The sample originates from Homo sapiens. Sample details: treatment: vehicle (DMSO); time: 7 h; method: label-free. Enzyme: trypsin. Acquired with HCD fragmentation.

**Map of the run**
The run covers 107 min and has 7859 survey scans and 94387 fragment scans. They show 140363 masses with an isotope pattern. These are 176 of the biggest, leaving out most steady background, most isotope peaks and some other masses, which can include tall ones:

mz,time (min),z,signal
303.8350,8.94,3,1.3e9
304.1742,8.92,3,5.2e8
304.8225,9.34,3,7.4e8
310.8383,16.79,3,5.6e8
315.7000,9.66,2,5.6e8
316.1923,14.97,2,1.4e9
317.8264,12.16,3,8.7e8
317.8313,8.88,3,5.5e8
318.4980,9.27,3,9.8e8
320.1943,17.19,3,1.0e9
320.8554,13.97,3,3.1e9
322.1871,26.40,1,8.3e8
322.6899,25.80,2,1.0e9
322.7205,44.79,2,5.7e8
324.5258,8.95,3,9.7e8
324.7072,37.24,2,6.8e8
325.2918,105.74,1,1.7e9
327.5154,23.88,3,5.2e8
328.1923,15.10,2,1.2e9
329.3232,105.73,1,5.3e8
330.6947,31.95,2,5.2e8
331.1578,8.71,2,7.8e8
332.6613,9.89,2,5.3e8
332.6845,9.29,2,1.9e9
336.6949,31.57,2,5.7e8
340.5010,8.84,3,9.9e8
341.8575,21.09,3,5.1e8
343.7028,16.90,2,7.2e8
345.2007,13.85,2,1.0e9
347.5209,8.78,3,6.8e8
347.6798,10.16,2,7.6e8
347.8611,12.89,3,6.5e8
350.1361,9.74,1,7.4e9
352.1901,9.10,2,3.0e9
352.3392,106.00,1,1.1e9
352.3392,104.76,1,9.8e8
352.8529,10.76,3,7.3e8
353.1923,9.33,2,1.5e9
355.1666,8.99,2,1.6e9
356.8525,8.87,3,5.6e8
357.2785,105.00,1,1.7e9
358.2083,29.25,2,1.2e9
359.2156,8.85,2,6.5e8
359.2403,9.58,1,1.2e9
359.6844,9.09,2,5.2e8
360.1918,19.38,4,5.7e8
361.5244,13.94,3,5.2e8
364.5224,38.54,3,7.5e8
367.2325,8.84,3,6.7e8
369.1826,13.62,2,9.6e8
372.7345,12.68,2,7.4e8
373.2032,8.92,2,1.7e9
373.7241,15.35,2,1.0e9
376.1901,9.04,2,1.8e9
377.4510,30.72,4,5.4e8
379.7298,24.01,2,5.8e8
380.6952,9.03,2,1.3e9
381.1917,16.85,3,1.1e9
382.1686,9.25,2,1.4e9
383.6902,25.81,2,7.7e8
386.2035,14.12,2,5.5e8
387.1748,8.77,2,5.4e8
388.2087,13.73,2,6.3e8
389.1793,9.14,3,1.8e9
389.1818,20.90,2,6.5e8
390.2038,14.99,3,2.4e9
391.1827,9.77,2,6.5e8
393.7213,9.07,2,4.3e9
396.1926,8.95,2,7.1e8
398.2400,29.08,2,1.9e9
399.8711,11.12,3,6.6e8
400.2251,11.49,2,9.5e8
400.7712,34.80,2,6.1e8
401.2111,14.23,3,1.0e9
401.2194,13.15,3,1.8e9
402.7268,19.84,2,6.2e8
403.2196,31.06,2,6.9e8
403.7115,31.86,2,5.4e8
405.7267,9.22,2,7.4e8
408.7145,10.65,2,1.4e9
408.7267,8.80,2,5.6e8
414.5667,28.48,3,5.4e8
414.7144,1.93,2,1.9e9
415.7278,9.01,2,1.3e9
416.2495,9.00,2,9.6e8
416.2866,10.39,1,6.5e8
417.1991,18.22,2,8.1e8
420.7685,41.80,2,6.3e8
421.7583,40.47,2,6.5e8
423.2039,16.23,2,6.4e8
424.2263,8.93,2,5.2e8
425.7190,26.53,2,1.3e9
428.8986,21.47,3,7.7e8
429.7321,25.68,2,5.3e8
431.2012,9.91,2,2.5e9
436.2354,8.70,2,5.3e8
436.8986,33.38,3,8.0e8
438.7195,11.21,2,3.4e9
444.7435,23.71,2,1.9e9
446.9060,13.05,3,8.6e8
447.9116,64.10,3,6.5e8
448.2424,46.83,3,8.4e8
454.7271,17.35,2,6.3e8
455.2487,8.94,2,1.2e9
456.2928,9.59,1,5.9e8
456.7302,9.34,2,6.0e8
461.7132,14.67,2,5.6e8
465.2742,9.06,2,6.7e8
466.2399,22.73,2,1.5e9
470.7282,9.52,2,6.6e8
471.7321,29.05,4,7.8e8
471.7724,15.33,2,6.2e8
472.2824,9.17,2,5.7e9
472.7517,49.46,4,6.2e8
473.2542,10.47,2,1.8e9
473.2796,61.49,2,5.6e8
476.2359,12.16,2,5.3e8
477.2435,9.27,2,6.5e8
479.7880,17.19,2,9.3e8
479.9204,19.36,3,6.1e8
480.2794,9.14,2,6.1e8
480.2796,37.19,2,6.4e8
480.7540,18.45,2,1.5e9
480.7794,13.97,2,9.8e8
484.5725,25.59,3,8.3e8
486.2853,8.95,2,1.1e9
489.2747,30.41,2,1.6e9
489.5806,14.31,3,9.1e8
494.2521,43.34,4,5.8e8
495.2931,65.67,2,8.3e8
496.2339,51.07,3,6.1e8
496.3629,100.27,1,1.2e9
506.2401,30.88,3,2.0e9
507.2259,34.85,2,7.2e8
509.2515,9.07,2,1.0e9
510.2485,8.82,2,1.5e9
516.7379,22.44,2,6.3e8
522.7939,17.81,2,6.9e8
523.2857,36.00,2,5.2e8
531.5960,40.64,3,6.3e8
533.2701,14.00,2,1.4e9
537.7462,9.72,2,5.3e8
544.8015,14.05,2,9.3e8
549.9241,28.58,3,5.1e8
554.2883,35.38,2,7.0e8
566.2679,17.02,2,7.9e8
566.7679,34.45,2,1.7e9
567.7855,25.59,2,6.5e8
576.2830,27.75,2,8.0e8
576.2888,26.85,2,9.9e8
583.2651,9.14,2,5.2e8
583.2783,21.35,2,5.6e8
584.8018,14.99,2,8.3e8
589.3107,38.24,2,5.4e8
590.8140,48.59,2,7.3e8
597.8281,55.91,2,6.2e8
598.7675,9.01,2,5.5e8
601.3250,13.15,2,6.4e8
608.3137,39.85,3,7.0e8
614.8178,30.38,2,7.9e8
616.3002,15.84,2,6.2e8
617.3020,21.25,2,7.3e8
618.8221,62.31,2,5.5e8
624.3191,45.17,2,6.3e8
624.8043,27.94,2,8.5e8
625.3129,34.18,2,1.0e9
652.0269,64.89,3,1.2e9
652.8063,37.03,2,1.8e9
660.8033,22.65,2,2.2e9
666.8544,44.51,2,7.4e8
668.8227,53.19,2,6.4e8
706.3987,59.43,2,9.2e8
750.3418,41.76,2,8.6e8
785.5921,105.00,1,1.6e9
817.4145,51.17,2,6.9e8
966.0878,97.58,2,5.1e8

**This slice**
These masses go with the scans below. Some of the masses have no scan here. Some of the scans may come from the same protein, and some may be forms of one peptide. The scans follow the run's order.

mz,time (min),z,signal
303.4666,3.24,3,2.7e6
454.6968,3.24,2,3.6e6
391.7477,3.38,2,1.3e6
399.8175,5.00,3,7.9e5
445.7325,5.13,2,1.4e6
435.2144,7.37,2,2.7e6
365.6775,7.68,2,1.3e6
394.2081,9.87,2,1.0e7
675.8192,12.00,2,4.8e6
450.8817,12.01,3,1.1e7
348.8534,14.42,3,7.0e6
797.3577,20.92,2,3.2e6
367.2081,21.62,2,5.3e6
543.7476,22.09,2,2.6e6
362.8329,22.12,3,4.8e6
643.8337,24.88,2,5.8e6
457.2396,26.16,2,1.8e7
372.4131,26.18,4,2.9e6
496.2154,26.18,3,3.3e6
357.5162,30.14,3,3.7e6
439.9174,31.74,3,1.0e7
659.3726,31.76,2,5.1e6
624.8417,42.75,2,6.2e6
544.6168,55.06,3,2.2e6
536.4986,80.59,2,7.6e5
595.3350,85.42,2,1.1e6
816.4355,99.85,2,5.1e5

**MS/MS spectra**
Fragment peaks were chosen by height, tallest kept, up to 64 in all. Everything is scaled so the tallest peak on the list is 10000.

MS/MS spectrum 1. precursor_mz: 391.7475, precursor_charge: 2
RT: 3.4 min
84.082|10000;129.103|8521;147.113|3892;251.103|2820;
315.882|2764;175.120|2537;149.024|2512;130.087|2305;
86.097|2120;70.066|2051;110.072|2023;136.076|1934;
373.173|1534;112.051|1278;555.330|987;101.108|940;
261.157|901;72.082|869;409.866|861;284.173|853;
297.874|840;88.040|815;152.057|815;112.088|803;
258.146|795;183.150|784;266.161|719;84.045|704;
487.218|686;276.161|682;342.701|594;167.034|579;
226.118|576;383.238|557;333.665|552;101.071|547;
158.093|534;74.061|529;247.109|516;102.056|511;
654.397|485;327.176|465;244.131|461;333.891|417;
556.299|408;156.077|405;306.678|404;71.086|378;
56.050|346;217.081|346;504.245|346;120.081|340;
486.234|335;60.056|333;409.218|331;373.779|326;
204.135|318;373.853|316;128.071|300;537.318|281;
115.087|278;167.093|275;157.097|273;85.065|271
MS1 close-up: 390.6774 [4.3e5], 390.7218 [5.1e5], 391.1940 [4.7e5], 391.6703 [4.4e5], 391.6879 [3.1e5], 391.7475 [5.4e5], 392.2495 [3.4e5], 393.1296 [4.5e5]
Fragment ions: imm. V = 72.082; imm. T = 74.061; imm. K-NH3 = 84.082; a1 = 101.108; imm. H = 110.072; y1-H2O = 129.103; y1-NH3 = 130.087; y1 = 147.113; y2-H2O = 266.161; y2 = 284.173; y3 = 383.238; y5-H2O = 537.318; y5 = 555.330; y6 = 654.397
Leading candidate: KVTAVHK
Estimated probability: 98%
Protein: Isocitrate dehydrogenase [NAD] subunit beta, mitochondrial (IDH3B, O43837) (or a close relative)

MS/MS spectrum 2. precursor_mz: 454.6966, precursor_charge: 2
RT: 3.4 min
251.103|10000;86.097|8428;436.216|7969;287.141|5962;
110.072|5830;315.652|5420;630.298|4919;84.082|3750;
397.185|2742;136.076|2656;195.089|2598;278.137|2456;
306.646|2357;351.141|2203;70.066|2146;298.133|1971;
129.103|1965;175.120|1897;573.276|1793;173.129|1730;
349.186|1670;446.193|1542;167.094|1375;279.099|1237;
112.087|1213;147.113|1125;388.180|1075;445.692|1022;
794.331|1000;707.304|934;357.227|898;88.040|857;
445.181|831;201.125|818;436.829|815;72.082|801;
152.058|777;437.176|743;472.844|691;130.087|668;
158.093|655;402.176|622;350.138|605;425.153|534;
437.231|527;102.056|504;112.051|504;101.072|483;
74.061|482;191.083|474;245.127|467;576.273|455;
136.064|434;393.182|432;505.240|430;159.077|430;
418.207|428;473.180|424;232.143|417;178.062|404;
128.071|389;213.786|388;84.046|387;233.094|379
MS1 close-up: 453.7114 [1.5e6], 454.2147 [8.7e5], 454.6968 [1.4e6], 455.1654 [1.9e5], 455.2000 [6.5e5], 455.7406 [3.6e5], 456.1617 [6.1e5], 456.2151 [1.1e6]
Fragment ions: a1 = 88.040; imm. H = 110.072; imm. R-NH3 = 112.087; imm. Y = 136.076; y1-NH3 = 158.093; int. GH-CO = 167.094; y1 = 175.120; int. GH = 195.089; y2-NH3 = 245.127; a2 = 251.103; y5-H2O^2 = 278.137; b2 = 279.099; y5^2 = 287.141; y6-H2O^2 = 306.646; y6^2 = 315.652; y3 = 349.186; y7-H2O^2 = 388.180; y7^2 = 397.185; y4-H2O = 418.207; y4 = 436.216; a4 = 445.181; precursor-H2O^2 = 445.692; b4 = 473.180; y5 = 573.276; y6 = 630.298
Leading candidate: DYGHSSSR
Estimated probability: 99%
Protein: RNA-binding motif protein, X chromosome (RBMX, P38159) (or a close relative)

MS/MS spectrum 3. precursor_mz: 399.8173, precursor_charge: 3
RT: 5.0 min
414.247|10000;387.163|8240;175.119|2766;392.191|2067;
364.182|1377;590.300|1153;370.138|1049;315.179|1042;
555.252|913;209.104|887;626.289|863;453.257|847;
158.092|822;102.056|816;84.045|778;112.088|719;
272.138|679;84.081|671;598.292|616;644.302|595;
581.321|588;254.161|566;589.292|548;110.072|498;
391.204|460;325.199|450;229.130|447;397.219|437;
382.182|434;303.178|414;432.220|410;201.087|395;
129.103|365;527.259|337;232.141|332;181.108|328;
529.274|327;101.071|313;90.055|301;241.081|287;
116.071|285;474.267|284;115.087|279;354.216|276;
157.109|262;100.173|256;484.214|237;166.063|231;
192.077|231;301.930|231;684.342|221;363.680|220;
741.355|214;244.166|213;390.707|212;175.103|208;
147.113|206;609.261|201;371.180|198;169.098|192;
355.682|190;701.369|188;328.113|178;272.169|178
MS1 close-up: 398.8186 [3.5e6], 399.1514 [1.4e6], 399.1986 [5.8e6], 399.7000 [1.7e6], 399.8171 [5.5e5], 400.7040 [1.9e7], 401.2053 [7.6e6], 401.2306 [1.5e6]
Fragment ions: none
Leading candidate: no confident match
Seems to contain ions of: RDDPAAR (2+, m/z 400.70): y1 = 175.119; b3 = 387.163; y4 = 414.247; b4 = 484.214; y5 = 529.274; b5 = 555.252; b6 = 626.289; y6 = 644.302

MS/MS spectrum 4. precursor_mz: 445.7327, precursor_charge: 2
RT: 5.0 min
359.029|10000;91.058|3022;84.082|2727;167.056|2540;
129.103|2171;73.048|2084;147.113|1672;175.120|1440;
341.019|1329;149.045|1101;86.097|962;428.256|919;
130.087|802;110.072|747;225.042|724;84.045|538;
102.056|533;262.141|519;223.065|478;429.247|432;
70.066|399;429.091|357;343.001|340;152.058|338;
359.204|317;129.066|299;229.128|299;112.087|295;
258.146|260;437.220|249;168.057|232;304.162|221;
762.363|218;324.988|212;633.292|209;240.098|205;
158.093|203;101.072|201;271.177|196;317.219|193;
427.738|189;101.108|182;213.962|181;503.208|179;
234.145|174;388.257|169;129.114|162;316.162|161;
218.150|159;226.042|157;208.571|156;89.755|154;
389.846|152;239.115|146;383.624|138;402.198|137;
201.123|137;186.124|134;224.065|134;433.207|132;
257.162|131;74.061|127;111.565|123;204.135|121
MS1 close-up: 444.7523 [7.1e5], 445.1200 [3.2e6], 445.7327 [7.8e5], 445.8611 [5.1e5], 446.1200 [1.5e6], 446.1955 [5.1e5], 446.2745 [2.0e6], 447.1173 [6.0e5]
Fragment ions: imm. Q-NH3 = 84.045; imm. K-NH3 = 84.082; imm. L/I = 86.097; imm. Q = 101.072; a1 = 101.108; y1-H2O = 129.103; y1-NH3 = 130.087; y1 = 147.113; b2 = 186.124; y2-H2O = 257.162; y2-NH3 = 258.146; y3 = 388.257; precursor-NH3^2 = 437.220; b5 = 503.208; y7 = 762.363
Leading candidate: KGDSDLQK
Estimated probability: 90%
Protein: AP-5 complex subunit zeta-1 (AP5Z1, O43299)

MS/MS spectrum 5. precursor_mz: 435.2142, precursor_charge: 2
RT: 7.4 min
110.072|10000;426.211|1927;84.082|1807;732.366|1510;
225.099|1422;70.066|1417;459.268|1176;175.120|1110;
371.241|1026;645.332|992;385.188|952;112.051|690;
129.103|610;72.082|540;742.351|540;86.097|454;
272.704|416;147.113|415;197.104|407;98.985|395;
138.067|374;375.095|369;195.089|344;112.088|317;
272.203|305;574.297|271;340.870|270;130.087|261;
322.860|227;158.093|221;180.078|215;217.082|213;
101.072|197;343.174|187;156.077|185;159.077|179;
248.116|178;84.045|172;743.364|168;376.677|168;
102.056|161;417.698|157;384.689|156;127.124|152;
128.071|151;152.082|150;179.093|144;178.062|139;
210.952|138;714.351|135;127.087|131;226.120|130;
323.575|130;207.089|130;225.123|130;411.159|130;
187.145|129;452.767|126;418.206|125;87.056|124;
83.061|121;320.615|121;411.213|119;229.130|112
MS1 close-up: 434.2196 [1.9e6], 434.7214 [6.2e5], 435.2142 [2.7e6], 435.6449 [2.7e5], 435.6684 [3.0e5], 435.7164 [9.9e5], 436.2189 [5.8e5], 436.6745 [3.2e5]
Fragment ions: imm. V = 72.082; imm. N = 87.056; imm. H = 110.072; imm. R-NH3 = 112.088; y1-NH3 = 158.093; int. SA = 159.077; y1 = 175.120; a2 = 197.104; b2-H2O = 207.089; b2 = 225.099; y2-NH3 = 229.130; y3-NH3 = 343.174; b4 = 411.159; precursor-H2O^2 = 426.211; y4 = 459.268; y5 = 574.297; y6 = 645.332; y7-H2O = 714.351; y7 = 732.366
Leading candidate: HSADVNAR
Estimated probability: 99%
Protein: Serine/threonine-protein phosphatase 6 regulatory ankyrin repeat subunit A (ANKRD28, O15084) (or a close relative)

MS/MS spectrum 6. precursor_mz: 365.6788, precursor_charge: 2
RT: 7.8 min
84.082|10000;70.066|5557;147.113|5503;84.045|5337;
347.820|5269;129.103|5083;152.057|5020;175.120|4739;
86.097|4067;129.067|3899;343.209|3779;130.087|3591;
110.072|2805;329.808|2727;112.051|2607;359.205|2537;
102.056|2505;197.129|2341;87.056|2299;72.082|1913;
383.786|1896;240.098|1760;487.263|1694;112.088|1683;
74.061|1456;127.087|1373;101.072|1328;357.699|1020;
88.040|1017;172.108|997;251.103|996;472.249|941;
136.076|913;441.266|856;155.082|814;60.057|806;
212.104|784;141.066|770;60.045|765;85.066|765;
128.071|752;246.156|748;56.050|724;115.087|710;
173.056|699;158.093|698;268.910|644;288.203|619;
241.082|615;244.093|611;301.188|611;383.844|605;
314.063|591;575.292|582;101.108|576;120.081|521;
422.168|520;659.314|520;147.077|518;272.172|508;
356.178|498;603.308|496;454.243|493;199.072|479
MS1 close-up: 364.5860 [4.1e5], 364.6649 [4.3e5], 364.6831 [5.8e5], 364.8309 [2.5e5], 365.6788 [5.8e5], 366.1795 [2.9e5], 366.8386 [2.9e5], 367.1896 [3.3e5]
Fragment ions: imm. S = 60.045; imm. P = 70.066; imm. D = 88.040; a2 = 101.072; imm. R-NH3 = 112.088; b2 = 129.067; y1-NH3 = 158.093; y1 = 175.120; b3 = 244.093; y3 = 359.205; y5 = 487.263; y7 = 659.314
Leading candidate: AGDGAPSR
Estimated probability: 95%
Protein: Isoform 2 of Negative elongation factor B (NELFB, Q8WX92-2)

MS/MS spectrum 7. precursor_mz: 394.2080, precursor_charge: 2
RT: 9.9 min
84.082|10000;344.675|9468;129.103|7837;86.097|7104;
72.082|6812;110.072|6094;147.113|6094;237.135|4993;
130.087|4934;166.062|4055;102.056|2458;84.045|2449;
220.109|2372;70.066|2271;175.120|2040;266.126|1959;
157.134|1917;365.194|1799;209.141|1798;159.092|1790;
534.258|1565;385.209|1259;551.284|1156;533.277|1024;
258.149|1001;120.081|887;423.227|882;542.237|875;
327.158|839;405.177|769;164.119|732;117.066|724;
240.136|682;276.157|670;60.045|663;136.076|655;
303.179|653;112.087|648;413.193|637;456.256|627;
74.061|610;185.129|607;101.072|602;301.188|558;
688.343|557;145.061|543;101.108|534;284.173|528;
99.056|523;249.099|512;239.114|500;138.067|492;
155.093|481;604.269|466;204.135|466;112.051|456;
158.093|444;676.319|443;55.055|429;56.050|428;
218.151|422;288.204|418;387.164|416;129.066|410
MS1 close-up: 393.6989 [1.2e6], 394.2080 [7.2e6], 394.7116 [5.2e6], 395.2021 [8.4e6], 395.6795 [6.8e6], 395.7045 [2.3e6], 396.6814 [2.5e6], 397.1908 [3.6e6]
Fragment ions: imm. S = 60.045; imm. P = 70.066; imm. V = 72.082; imm. K-NH3 = 84.082; imm. K = 101.108; imm. H = 110.072; y1-H2O = 129.103; y1-NH3 = 130.087; imm. Y = 136.076; y1 = 147.113; y2 = 204.135; a2 = 209.141; b2 = 237.135; y3 = 301.188; y6^2 = 344.675; int. SYPG = 405.177; y5-H2O = 533.277; y5-NH3 = 534.258; y5 = 551.284; y6 = 688.343
Leading candidate: VHSYPGK
Estimated probability: 95%
Protein: Testis-expressed protein 15 (TEX15, Q9BXT5)

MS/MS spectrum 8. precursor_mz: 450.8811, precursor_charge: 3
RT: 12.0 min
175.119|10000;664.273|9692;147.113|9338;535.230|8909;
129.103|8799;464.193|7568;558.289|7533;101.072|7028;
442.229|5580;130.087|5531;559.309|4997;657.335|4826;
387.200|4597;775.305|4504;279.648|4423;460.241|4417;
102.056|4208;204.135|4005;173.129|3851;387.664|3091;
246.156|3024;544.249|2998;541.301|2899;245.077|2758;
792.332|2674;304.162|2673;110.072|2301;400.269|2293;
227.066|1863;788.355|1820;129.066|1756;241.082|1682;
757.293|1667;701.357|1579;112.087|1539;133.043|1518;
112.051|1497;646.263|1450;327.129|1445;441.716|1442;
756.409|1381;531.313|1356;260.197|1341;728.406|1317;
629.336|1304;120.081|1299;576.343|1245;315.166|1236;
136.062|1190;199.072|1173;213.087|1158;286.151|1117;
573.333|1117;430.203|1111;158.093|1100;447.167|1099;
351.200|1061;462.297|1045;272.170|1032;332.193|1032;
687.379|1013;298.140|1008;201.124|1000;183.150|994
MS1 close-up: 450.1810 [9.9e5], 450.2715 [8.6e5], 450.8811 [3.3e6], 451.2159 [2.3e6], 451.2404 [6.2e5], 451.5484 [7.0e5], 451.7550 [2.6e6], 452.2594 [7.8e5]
Fragment ions: imm. Q = 101.072; imm. E = 102.056; imm. R-NH3 = 112.087; imm. C(cam) = 133.043; y1-NH3 = 158.093; y1 = 175.119; y2-H2O = 286.151; y2 = 304.162; y6-H2O^2 = 387.664; b4-H2O = 442.229; y3-NH3 = 447.167; b4 = 460.241; y3 = 464.193; a5 = 531.313; y4 = 535.230; b5-H2O = 541.301; b5 = 559.309; y5-H2O = 646.263; y5 = 664.273; y6-NH3 = 775.305; y6 = 792.332
Leading candidate: KTETVQEAC[Carbamidomethyl]ER
Estimated probability: 99%
Protein: DNA fragmentation factor subunit alpha (DFFA, O00273)

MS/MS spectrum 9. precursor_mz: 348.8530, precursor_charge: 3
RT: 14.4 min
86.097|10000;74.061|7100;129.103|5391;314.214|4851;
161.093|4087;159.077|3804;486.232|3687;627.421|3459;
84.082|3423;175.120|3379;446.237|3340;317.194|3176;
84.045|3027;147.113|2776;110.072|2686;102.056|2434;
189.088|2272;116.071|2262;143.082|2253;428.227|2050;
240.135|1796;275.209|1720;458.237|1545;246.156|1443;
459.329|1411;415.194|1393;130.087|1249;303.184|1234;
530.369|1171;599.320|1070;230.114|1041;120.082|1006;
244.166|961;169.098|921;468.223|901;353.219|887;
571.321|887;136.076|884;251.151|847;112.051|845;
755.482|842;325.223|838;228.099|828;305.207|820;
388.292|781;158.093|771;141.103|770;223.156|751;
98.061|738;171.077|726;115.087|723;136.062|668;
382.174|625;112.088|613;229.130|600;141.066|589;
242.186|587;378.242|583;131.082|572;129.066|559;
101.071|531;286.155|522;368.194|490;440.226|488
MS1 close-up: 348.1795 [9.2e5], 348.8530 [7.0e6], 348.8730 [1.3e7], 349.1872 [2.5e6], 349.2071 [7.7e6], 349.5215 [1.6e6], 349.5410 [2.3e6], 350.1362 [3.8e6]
Fragment ions: imm. E-H2O = 84.045; imm. L/I = 86.097; a1 = 102.056; imm. R-NH3 = 112.088; y1-NH3 = 158.093; y1 = 175.120; y2-NH3 = 229.130; y2 = 246.156; b2 = 286.155; y3 = 317.194; b3 = 415.194; y4-H2O = 428.227; y4 = 446.237; a4 = 458.237; b4-H2O = 468.223; b4 = 486.232; a5 = 571.321; b5 = 599.320
Leading candidate: EREALEAAR
Estimated probability: 99%
Protein: Unconventional myosin-IXb (MYO9B, Q13459)
Apparently also in the isolation window: TSTGAPAAIKK (3+, m/z 348.87): y1 = 147.113; b2 = 189.088; y2 = 275.209; y3 = 388.292; y4 = 459.329; y5 = 530.369; y6 = 627.421; y8 = 755.482

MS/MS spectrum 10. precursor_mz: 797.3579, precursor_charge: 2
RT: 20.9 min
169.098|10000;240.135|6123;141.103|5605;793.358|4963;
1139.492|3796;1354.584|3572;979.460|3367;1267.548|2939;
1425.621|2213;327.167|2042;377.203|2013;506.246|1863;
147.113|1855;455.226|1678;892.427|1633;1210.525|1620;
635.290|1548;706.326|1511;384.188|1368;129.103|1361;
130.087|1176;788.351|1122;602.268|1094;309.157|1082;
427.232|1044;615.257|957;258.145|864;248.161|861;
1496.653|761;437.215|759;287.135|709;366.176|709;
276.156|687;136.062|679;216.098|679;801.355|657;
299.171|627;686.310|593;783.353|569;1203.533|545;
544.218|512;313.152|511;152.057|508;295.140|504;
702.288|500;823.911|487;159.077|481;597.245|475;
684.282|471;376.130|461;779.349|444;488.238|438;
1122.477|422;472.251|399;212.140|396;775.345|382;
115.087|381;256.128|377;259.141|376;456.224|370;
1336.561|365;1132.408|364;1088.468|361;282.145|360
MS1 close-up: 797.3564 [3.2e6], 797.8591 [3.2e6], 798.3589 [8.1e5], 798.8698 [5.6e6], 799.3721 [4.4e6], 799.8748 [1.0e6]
Fragment ions: y1-H2O = 129.103; y1-NH3 = 130.087; a2 = 141.103; y1 = 147.113; int. AS = 159.077; b2 = 169.098; a3 = 212.140; int. ASG = 216.098; b3 = 240.135; y2-H2O = 258.145; y2 = 276.156; int. AASG = 287.135; a4 = 299.171; b4-H2O = 309.157; b4 = 327.167; b5-H2O = 366.176; int. SGAC[Carbamidomethyl] = 376.130; y3 = 377.203; b5 = 384.188; a6 = 427.232; b6-H2O = 437.215; b6 = 455.226; y4-H2O = 488.238; y4 = 506.246; b7-H2O = 597.245; b7 = 615.257; y5 = 635.290; b8-H2O = 684.282; b8 = 702.288; y6 = 706.326; y7-H2O = 775.345; b9-H2O = 783.353; precursor-H2O^2 = 788.351; y7 = 793.358; b9 = 801.355; y8 = 892.427; y9 = 979.460; b12 = 1088.468; y10 = 1139.492; y11 = 1210.525; y12 = 1267.548; y13-H2O = 1336.561; y13 = 1354.584; y14 = 1425.621; y15 = 1496.653
Leading candidate: PAASGAC[Carbamidomethyl]SVSAEETEK
Estimated probability: 99%
Protein: tRNA-specific adenosine deaminase 2 (ADAT2, Q7Z6V5)

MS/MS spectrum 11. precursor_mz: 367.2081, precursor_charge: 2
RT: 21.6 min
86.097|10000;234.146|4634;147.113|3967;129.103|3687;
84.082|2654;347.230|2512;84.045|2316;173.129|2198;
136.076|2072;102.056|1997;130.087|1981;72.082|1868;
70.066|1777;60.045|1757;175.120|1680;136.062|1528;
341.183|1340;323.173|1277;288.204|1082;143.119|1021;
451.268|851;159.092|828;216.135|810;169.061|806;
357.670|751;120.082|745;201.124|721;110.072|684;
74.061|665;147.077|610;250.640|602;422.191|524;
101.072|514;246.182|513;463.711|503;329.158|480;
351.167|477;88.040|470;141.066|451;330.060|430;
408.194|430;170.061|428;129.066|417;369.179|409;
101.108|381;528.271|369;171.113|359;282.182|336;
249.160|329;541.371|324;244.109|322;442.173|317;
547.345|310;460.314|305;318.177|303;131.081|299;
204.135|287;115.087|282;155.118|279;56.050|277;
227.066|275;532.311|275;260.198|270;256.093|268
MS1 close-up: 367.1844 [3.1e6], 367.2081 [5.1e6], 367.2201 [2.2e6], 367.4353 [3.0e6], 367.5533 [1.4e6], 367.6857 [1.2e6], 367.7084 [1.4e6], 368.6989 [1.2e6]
Fragment ions: imm. S = 60.045; imm. E-H2O = 84.045; imm. K-NH3 = 84.082; imm. L/I = 86.097; imm. K = 101.108; a1 = 102.056; y1-H2O = 129.103; y1-NH3 = 130.087; y1 = 147.113; b2-H2O = 169.061; y2-H2O = 216.135; y2 = 234.146; b3-H2O = 256.093; y3 = 347.230; b4-H2O = 369.179; y4 = 460.314; y5 = 547.345
Leading candidate: EGSLLSK
Estimated probability: 99%
Protein: DNA fragmentation factor subunit alpha (DFFA, O00273)

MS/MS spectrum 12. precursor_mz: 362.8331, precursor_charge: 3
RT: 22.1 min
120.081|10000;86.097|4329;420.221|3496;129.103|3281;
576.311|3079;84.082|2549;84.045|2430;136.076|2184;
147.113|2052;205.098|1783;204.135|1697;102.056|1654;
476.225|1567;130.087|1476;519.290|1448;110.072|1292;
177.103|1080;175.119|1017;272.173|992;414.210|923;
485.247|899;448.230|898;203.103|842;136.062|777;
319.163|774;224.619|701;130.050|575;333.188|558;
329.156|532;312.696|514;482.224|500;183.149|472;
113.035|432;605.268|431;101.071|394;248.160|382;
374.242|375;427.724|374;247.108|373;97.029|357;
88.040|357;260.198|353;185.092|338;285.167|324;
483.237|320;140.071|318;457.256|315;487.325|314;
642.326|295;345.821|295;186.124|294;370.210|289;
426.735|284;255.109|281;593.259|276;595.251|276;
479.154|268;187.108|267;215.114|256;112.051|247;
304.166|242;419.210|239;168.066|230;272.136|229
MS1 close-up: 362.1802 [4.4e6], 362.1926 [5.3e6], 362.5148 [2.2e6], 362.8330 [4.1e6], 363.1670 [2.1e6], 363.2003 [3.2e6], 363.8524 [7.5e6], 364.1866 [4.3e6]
Fragment ions: imm. E-H2O = 84.045; imm. K-NH3 = 84.082; a1 = 88.040; imm. E = 102.056; imm. F = 120.081; y1-H2O = 129.103; y1-NH3 = 130.087; imm. Y = 136.076; y1 = 147.113; y2-H2O = 186.124; y2-NH3 = 187.108; y2 = 204.135; b2-NH3 = 255.109; b2 = 272.136; y3 = 319.163; b3 = 329.156; a4 = 448.230; b4 = 476.225; y4 = 482.224; y5-H2O = 593.259; b5 = 605.268
Leading candidate: DRGFEYDGK
Estimated probability: 99%
Protein: Neurolysin, mitochondrial (NLN, Q9BYT8)
Apparently also in the isolation window: FGVSTGR (2+, m/z 362.19): y1 = 175.119; b2 = 205.098; b3 = 304.166; y3 = 333.188; y4 = 420.221; y5 = 519.290; y6 = 576.311

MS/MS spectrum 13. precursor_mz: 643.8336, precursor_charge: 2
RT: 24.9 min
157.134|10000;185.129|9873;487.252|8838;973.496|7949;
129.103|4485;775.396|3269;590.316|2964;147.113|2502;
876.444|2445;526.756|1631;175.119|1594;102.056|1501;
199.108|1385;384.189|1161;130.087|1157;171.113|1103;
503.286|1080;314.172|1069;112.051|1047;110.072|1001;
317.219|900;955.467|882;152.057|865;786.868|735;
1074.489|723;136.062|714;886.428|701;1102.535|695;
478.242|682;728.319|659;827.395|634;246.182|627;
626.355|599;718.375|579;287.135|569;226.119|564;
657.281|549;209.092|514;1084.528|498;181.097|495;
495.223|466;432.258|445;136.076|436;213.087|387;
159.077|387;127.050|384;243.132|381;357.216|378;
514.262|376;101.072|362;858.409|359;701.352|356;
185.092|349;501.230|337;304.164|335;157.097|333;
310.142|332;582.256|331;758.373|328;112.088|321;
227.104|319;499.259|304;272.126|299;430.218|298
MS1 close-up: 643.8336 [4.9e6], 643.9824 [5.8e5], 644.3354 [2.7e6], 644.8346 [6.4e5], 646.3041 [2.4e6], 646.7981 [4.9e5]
Fragment ions: imm. Q = 101.072; imm. E = 102.056; y1-H2O = 129.103; y1-NH3 = 130.087; y1 = 147.113; a2 = 157.134; int. TG = 159.077; int. AV = 171.113; int. PT-H2O = 181.097; b2 = 185.129; int. PT = 199.108; int. EP-H2O = 209.092; int. EP = 227.104; int. LE = 243.132; y2 = 246.182; int. TGQ = 287.135; b3 = 314.172; y3 = 317.219; int. PTGQ = 384.189; y10^2 = 487.252; y5 = 503.286; y6 = 590.316; y7-NH3 = 701.352; y7 = 718.375; y8-NH3 = 758.373; y8 = 775.396; y9 = 876.444; y10 = 973.496; y11-H2O = 1084.528; y11 = 1102.535
Leading candidate: ALEPTGQSGEAVK
Estimated probability: 99%
Protein: Isoform 2 of Negative elongation factor B (NELFB, Q8WX92-2) (or a close relative)

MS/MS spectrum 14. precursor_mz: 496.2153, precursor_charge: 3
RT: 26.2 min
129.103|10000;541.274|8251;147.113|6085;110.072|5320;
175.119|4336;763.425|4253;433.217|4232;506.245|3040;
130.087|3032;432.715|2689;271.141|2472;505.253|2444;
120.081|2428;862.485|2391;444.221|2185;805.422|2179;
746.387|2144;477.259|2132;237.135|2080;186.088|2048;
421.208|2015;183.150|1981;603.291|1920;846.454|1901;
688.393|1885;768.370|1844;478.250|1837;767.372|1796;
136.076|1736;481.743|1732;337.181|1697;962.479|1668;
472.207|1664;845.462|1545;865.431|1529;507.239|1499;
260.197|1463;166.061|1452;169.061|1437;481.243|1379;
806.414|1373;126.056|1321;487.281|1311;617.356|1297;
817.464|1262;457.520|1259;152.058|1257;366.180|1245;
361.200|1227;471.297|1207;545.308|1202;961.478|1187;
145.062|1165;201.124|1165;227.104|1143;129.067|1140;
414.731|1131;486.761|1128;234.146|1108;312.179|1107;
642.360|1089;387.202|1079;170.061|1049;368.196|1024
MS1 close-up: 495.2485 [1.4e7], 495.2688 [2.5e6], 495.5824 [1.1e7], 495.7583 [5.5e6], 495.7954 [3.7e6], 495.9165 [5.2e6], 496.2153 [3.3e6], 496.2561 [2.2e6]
Fragment ions: imm. H = 110.072; imm. F = 120.081; y1 = 175.119; b2 = 237.135; y2 = 312.179; b3 = 366.180; y3 = 472.207
Leading candidate: VHELC[Carbamidomethyl]DNFC[Carbamidomethyl]HR
Estimated probability: 90%
Protein: Homeobox protein Meis1 (MEIS1, O00470) (or a close relative)

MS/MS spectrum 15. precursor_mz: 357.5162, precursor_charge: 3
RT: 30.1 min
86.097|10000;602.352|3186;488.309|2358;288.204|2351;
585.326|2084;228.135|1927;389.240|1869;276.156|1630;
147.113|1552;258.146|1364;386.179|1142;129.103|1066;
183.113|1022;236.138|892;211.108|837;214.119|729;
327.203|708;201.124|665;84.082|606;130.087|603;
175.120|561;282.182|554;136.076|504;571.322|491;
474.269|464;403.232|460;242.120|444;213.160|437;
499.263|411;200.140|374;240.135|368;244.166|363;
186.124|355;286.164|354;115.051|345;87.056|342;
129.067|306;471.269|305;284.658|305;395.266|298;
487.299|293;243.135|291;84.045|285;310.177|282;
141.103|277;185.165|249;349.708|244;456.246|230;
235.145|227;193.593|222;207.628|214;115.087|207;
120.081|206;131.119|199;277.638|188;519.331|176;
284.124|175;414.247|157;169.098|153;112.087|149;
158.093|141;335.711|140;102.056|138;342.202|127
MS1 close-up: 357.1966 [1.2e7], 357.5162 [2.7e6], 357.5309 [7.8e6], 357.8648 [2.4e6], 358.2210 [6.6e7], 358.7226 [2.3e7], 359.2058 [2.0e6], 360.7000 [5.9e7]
Fragment ions: imm. E-H2O = 84.045; imm. K-NH3 = 84.082; a1 = 102.056; imm. F = 120.081; y1-H2O = 129.103; y1-NH3 = 130.087; imm. Y = 136.076; y1 = 147.113; y2 = 244.166; y4 = 519.331
Leading candidate: EC[Carbamidomethyl]YVFKPK
Estimated probability: 60%
Alternatives: other, probability 40%
Protein: Cytosolic phospholipase A2 (PLA2G4A, P47712), if the peptide is right

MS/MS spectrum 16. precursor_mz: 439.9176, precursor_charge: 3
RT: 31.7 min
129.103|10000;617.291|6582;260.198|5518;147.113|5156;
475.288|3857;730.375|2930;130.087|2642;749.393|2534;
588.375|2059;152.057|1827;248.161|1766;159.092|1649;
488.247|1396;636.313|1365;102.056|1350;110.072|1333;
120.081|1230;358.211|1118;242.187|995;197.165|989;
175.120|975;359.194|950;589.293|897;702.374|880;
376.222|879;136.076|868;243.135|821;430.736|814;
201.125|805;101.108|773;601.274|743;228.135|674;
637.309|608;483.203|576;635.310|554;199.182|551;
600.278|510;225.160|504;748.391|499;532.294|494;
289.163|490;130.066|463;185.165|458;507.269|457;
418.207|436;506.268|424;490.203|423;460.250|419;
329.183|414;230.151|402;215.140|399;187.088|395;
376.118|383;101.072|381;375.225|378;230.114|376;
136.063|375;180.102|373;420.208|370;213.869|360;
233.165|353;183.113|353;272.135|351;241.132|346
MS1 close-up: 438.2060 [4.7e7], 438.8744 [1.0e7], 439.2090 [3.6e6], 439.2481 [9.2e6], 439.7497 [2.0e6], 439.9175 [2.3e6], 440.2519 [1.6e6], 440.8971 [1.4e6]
Fragment ions: imm. Q = 101.072; imm. K = 101.108; imm. E = 102.056; y1-H2O = 129.103; y1-NH3 = 130.087; y1 = 147.113; y2-H2O = 230.151; b2-NH3 = 241.132; y2 = 248.161; int. VQT = 329.183; y3-H2O = 358.211; y3-NH3 = 359.194; y3 = 376.222; a4 = 460.250; y4 = 475.288; b4 = 488.247; y5 = 588.375; a5 = 589.293; b5 = 617.291; b6 = 730.375
Leading candidate: TRTEELIVQTK
Estimated probability: 99%
Protein: Neurolysin, mitochondrial (NLN, Q9BYT8)
Apparently also in the isolation window: KLEMDLK (2+, m/z 438.75): b2 = 242.187; y2 = 260.198; y3 = 375.225; y4 = 506.268; y5 = 635.310; y6 = 748.391

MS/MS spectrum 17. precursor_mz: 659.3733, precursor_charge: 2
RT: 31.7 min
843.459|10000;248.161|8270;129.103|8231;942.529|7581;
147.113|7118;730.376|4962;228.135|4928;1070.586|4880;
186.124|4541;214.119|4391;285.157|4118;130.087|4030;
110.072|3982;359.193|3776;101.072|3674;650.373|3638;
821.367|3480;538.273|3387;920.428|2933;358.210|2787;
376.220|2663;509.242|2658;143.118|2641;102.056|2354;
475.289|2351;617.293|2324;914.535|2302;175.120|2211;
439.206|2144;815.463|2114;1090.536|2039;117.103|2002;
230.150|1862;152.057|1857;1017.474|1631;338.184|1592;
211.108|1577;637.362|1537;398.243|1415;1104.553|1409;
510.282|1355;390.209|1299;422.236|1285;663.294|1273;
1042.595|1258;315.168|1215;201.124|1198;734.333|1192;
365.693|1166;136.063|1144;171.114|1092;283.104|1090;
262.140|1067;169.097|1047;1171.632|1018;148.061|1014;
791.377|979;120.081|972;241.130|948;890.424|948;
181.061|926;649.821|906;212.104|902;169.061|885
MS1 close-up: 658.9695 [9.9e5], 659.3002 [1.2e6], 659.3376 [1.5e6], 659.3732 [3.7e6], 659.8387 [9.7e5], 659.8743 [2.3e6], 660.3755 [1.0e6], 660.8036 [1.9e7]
Same neutral mass as scan 16, in a different charge state and at about the same time. The peaks in common include that scan's b5, b6, y1, y2, y3 and y4.
Fragment ions: imm. Q = 101.072; imm. E = 102.056; y1-H2O = 129.103; y1-NH3 = 130.087; y1 = 147.113; int. VQ = 228.135; y2-H2O = 230.150; b2-NH3 = 241.130; y2 = 248.161; y3-H2O = 358.210; y3-NH3 = 359.193; b6^2 = 365.693; y3 = 376.220; b7^2 = 422.236; y4 = 475.289; b5 = 617.293; precursor-H2O^2 = 650.373; b6 = 730.376; a7 = 815.463; b7 = 843.459; a8 = 914.535; b8 = 942.529; a9 = 1042.595; b9 = 1070.586; b10 = 1171.632
Leading candidate: TRTEELIVQTK
Estimated probability: 99%
Protein: Neurolysin, mitochondrial (NLN, Q9BYT8)

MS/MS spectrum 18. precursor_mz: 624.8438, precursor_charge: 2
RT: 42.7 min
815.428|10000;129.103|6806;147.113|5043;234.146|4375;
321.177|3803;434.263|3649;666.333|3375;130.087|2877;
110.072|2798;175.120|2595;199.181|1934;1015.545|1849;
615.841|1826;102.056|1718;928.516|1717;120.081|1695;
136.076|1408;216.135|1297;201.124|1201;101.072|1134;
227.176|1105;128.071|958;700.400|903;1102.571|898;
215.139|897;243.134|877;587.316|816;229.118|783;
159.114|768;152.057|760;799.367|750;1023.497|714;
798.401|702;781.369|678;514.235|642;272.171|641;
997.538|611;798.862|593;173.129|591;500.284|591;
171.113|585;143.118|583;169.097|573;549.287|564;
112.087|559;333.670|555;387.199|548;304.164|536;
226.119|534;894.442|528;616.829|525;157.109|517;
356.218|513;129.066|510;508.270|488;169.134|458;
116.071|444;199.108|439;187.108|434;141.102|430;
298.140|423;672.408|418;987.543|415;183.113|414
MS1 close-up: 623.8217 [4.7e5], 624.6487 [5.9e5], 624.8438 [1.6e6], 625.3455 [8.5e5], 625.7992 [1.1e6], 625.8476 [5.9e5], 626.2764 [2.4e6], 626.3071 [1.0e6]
Fragment ions: imm. E = 102.056; imm. R-NH3 = 112.087; y1-H2O = 129.103; y1-NH3 = 130.087; y1 = 147.113; int. LS-CO = 173.129; int. LS-H2O = 183.113; int. LS = 201.124; int. EL-CO = 215.139; y2-H2O = 216.135; int. ID = 229.118; y2 = 234.146; int. EL = 243.134; y3 = 321.177; b3 = 387.199; y4 = 434.263; b4 = 500.284; y5 = 549.287; b5 = 587.316; precursor-H2O^2 = 615.841; a6 = 672.408; b6 = 700.400; b7-NH3 = 798.401; b7 = 815.428; b8 = 928.516; a9 = 987.543; b9-H2O = 997.538; b9 = 1015.545; b10 = 1102.571
Leading candidate: RTELSIDISSK
Estimated probability: 99%
Protein: Septin-9 (SEPTIN9, Q9UHD8)

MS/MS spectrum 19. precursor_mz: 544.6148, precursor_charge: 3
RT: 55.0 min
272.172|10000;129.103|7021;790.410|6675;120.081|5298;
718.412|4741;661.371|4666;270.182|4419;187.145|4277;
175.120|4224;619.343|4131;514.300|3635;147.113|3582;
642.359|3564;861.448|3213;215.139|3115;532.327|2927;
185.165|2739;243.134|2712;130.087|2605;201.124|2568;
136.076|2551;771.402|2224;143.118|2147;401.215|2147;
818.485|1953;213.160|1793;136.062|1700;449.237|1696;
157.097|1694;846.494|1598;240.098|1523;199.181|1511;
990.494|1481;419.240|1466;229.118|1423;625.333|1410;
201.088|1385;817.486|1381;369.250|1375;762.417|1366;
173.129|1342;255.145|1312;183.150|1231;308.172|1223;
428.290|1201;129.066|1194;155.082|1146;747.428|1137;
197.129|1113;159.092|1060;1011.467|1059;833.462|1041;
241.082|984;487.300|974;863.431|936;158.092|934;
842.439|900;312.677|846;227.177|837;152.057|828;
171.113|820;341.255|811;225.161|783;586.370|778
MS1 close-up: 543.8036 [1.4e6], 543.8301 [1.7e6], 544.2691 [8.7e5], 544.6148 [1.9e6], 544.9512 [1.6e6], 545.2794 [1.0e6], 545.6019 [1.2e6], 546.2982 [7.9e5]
Fragment ions: imm. Y = 136.076; y1-NH3 = 158.092; y1 = 175.120; y2-NH3 = 255.145; y2 = 272.172; y5-H2O^2 = 312.677; y3 = 401.215; b3 = 419.240; y4 = 514.300; b4 = 532.327; y5-NH3 = 625.333; y5 = 642.359; b5 = 661.371; a6 = 762.417; y6 = 771.402; b6 = 790.410; y7 = 842.439; b7 = 861.448; b8 = 990.494
Leading candidate: RYVLEEAEQLEPR
Estimated probability: 90%
Protein: Pre-mRNA-splicing factor 38A (PRPF38A, Q8NAV1)

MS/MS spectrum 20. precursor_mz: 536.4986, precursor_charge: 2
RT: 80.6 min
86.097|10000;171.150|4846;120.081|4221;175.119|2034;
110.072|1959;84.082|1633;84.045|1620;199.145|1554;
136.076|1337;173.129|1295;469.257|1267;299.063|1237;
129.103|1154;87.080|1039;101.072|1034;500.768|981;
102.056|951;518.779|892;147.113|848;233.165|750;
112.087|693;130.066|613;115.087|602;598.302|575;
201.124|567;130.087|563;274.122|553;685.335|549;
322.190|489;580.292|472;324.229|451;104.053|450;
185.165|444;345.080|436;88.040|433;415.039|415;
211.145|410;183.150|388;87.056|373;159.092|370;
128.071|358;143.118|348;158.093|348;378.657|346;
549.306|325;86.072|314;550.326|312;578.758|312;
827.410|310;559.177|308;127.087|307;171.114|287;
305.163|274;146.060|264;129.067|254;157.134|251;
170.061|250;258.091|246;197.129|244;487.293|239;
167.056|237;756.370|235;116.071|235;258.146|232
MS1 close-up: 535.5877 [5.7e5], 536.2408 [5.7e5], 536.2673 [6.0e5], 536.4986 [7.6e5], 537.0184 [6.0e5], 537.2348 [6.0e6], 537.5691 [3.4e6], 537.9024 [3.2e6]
Fragment ions: none
Leading candidate: unassigned

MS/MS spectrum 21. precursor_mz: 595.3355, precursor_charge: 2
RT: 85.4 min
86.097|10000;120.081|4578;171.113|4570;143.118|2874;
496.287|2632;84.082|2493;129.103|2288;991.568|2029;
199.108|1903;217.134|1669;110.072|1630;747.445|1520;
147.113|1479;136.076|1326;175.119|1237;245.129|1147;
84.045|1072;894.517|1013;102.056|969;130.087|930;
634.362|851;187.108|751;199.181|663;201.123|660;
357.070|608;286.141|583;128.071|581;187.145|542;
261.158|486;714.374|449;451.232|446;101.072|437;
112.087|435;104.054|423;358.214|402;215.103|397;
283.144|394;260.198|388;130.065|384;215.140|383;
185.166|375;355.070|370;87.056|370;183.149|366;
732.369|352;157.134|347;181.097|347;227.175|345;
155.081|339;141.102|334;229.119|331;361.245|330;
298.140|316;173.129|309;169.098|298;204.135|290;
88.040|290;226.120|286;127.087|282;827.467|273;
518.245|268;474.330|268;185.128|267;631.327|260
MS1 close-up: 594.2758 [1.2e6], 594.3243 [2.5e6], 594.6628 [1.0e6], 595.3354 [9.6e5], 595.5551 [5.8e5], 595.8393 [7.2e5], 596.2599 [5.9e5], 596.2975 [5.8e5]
Fragment ions: imm. K-NH3 = 84.082; imm. L/I = 86.097; imm. F = 120.081; y1-H2O = 129.103; y1-NH3 = 130.087; y1 = 147.113; a2 = 171.113; b2-H2O = 181.097; int. LT-CO = 187.145; b2 = 199.108; int. LT = 215.140; int. PF-CO = 217.134; int. PF = 245.129; y2 = 260.198; int. FL = 261.158; int. PFL = 358.214; y3 = 361.245; y4 = 474.330; y8^2 = 496.287; int. PFLC[Carbamidomethyl] = 518.245; int. PFLC[Carbamidomethyl]L = 631.327; y5 = 634.362; y6 = 747.445; y7 = 894.517; y8 = 991.568
Leading candidate: PTPFLC[Carbamidomethyl]LTLK
Estimated probability: 99%
Protein: Pre-mRNA-splicing factor 38A (PRPF38A, Q8NAV1)

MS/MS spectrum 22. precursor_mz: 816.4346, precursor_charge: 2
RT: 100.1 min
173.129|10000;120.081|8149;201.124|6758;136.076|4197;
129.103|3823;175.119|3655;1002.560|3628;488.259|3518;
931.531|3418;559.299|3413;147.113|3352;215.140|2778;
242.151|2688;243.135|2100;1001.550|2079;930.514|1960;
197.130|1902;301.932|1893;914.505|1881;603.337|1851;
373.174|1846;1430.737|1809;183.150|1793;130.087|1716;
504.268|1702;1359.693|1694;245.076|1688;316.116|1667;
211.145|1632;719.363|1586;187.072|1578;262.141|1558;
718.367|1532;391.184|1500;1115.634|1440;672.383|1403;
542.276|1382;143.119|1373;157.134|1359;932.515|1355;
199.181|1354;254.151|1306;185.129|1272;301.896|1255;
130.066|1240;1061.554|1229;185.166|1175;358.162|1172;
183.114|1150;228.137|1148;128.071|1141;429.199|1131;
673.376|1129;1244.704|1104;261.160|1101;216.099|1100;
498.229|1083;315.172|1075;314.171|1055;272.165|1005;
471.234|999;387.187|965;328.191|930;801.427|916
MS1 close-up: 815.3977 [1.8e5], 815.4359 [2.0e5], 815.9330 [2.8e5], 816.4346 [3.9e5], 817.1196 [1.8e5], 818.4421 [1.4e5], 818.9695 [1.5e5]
Fragment ions: none
Leading candidate: no reliable match
Seems to contain ions of: SLADELALVDVLEDK (2+, m/z 815.43): y1 = 147.113; b2 = 201.124; y2 = 262.141; b4 = 387.187; y3 = 391.184; y4 = 504.268; y5 = 603.337; y6 = 718.367; y8 = 930.514; y9 = 1001.550

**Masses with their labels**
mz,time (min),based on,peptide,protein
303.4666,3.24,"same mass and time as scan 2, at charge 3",DYGHSSSR,RBMX (or a close relative)
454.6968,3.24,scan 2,DYGHSSSR,RBMX (or a close relative)
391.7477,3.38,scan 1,KVTAVHK,IDH3B (or a close relative)
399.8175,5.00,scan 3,unassigned,-
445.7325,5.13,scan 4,KGDSDLQK,AP5Z1
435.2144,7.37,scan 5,HSADVNAR,ANKRD28 (or a close relative)
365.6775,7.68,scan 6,AGDGAPSR,NELFB
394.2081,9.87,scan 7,VHSYPGK,TEX15
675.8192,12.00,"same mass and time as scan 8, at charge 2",KTETVQEAC[Carbamidomethyl]ER,DFFA
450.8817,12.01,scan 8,KTETVQEAC[Carbamidomethyl]ER,DFFA
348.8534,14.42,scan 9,EREALEAAR,MYO9B
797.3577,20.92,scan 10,PAASGAC[Carbamidomethyl]SVSAEETEK,ADAT2
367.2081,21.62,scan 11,EGSLLSK,DFFA
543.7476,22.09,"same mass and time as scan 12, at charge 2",DRGFEYDGK,NLN
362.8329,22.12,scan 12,DRGFEYDGK,NLN
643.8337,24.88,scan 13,ALEPTGQSGEAVK,NELFB (or a close relative)
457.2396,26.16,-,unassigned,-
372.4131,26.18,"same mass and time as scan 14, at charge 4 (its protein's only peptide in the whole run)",VHELC[Carbamidomethyl]DNFC[Carbamidomethyl]HR,MEIS1 (or a close relative) (rests on one peptide)
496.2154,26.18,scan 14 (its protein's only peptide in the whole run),VHELC[Carbamidomethyl]DNFC[Carbamidomethyl]HR,MEIS1 (or a close relative) (rests on one peptide)
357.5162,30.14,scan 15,EC[Carbamidomethyl]YVFKPK (uncertain),"PLA2G4A, if the peptide is right"
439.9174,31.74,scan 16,TRTEELIVQTK,NLN
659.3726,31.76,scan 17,TRTEELIVQTK,NLN
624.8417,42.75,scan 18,RTELSIDISSK,SEPTIN9
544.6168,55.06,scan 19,RYVLEEAEQLEPR,PRPF38A
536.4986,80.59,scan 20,unassigned,-
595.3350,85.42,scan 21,PTPFLC[Carbamidomethyl]LTLK,PRPF38A
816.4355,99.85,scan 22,unassigned,-

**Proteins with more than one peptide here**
- Scans 6 and 13: 2 peptides of Isoform 2 of Negative elongation factor B (NELFB, Q8WX92-2). These scans cover residues 34-41 and 574-586 of its 628 residues. 1 of the peptides could also come from a close relative.
- Scans 8 and 11: 2 peptides of DNA fragmentation factor subunit alpha (DFFA, O00273). These scans cover residues 202-208 and 281-291 of its 331 residues.
- Scans 12, 16 and 17: 2 peptides of Neurolysin, mitochondrial (NLN, Q9BYT8). These scans cover residues 59-69 and 347-355 of its 704 residues.
- Scans 19 and 21: 2 peptides of Pre-mRNA-splicing factor 38A (PRPF38A, Q8NAV1). These scans cover residues 67-76 and 168-180 of its 312 residues.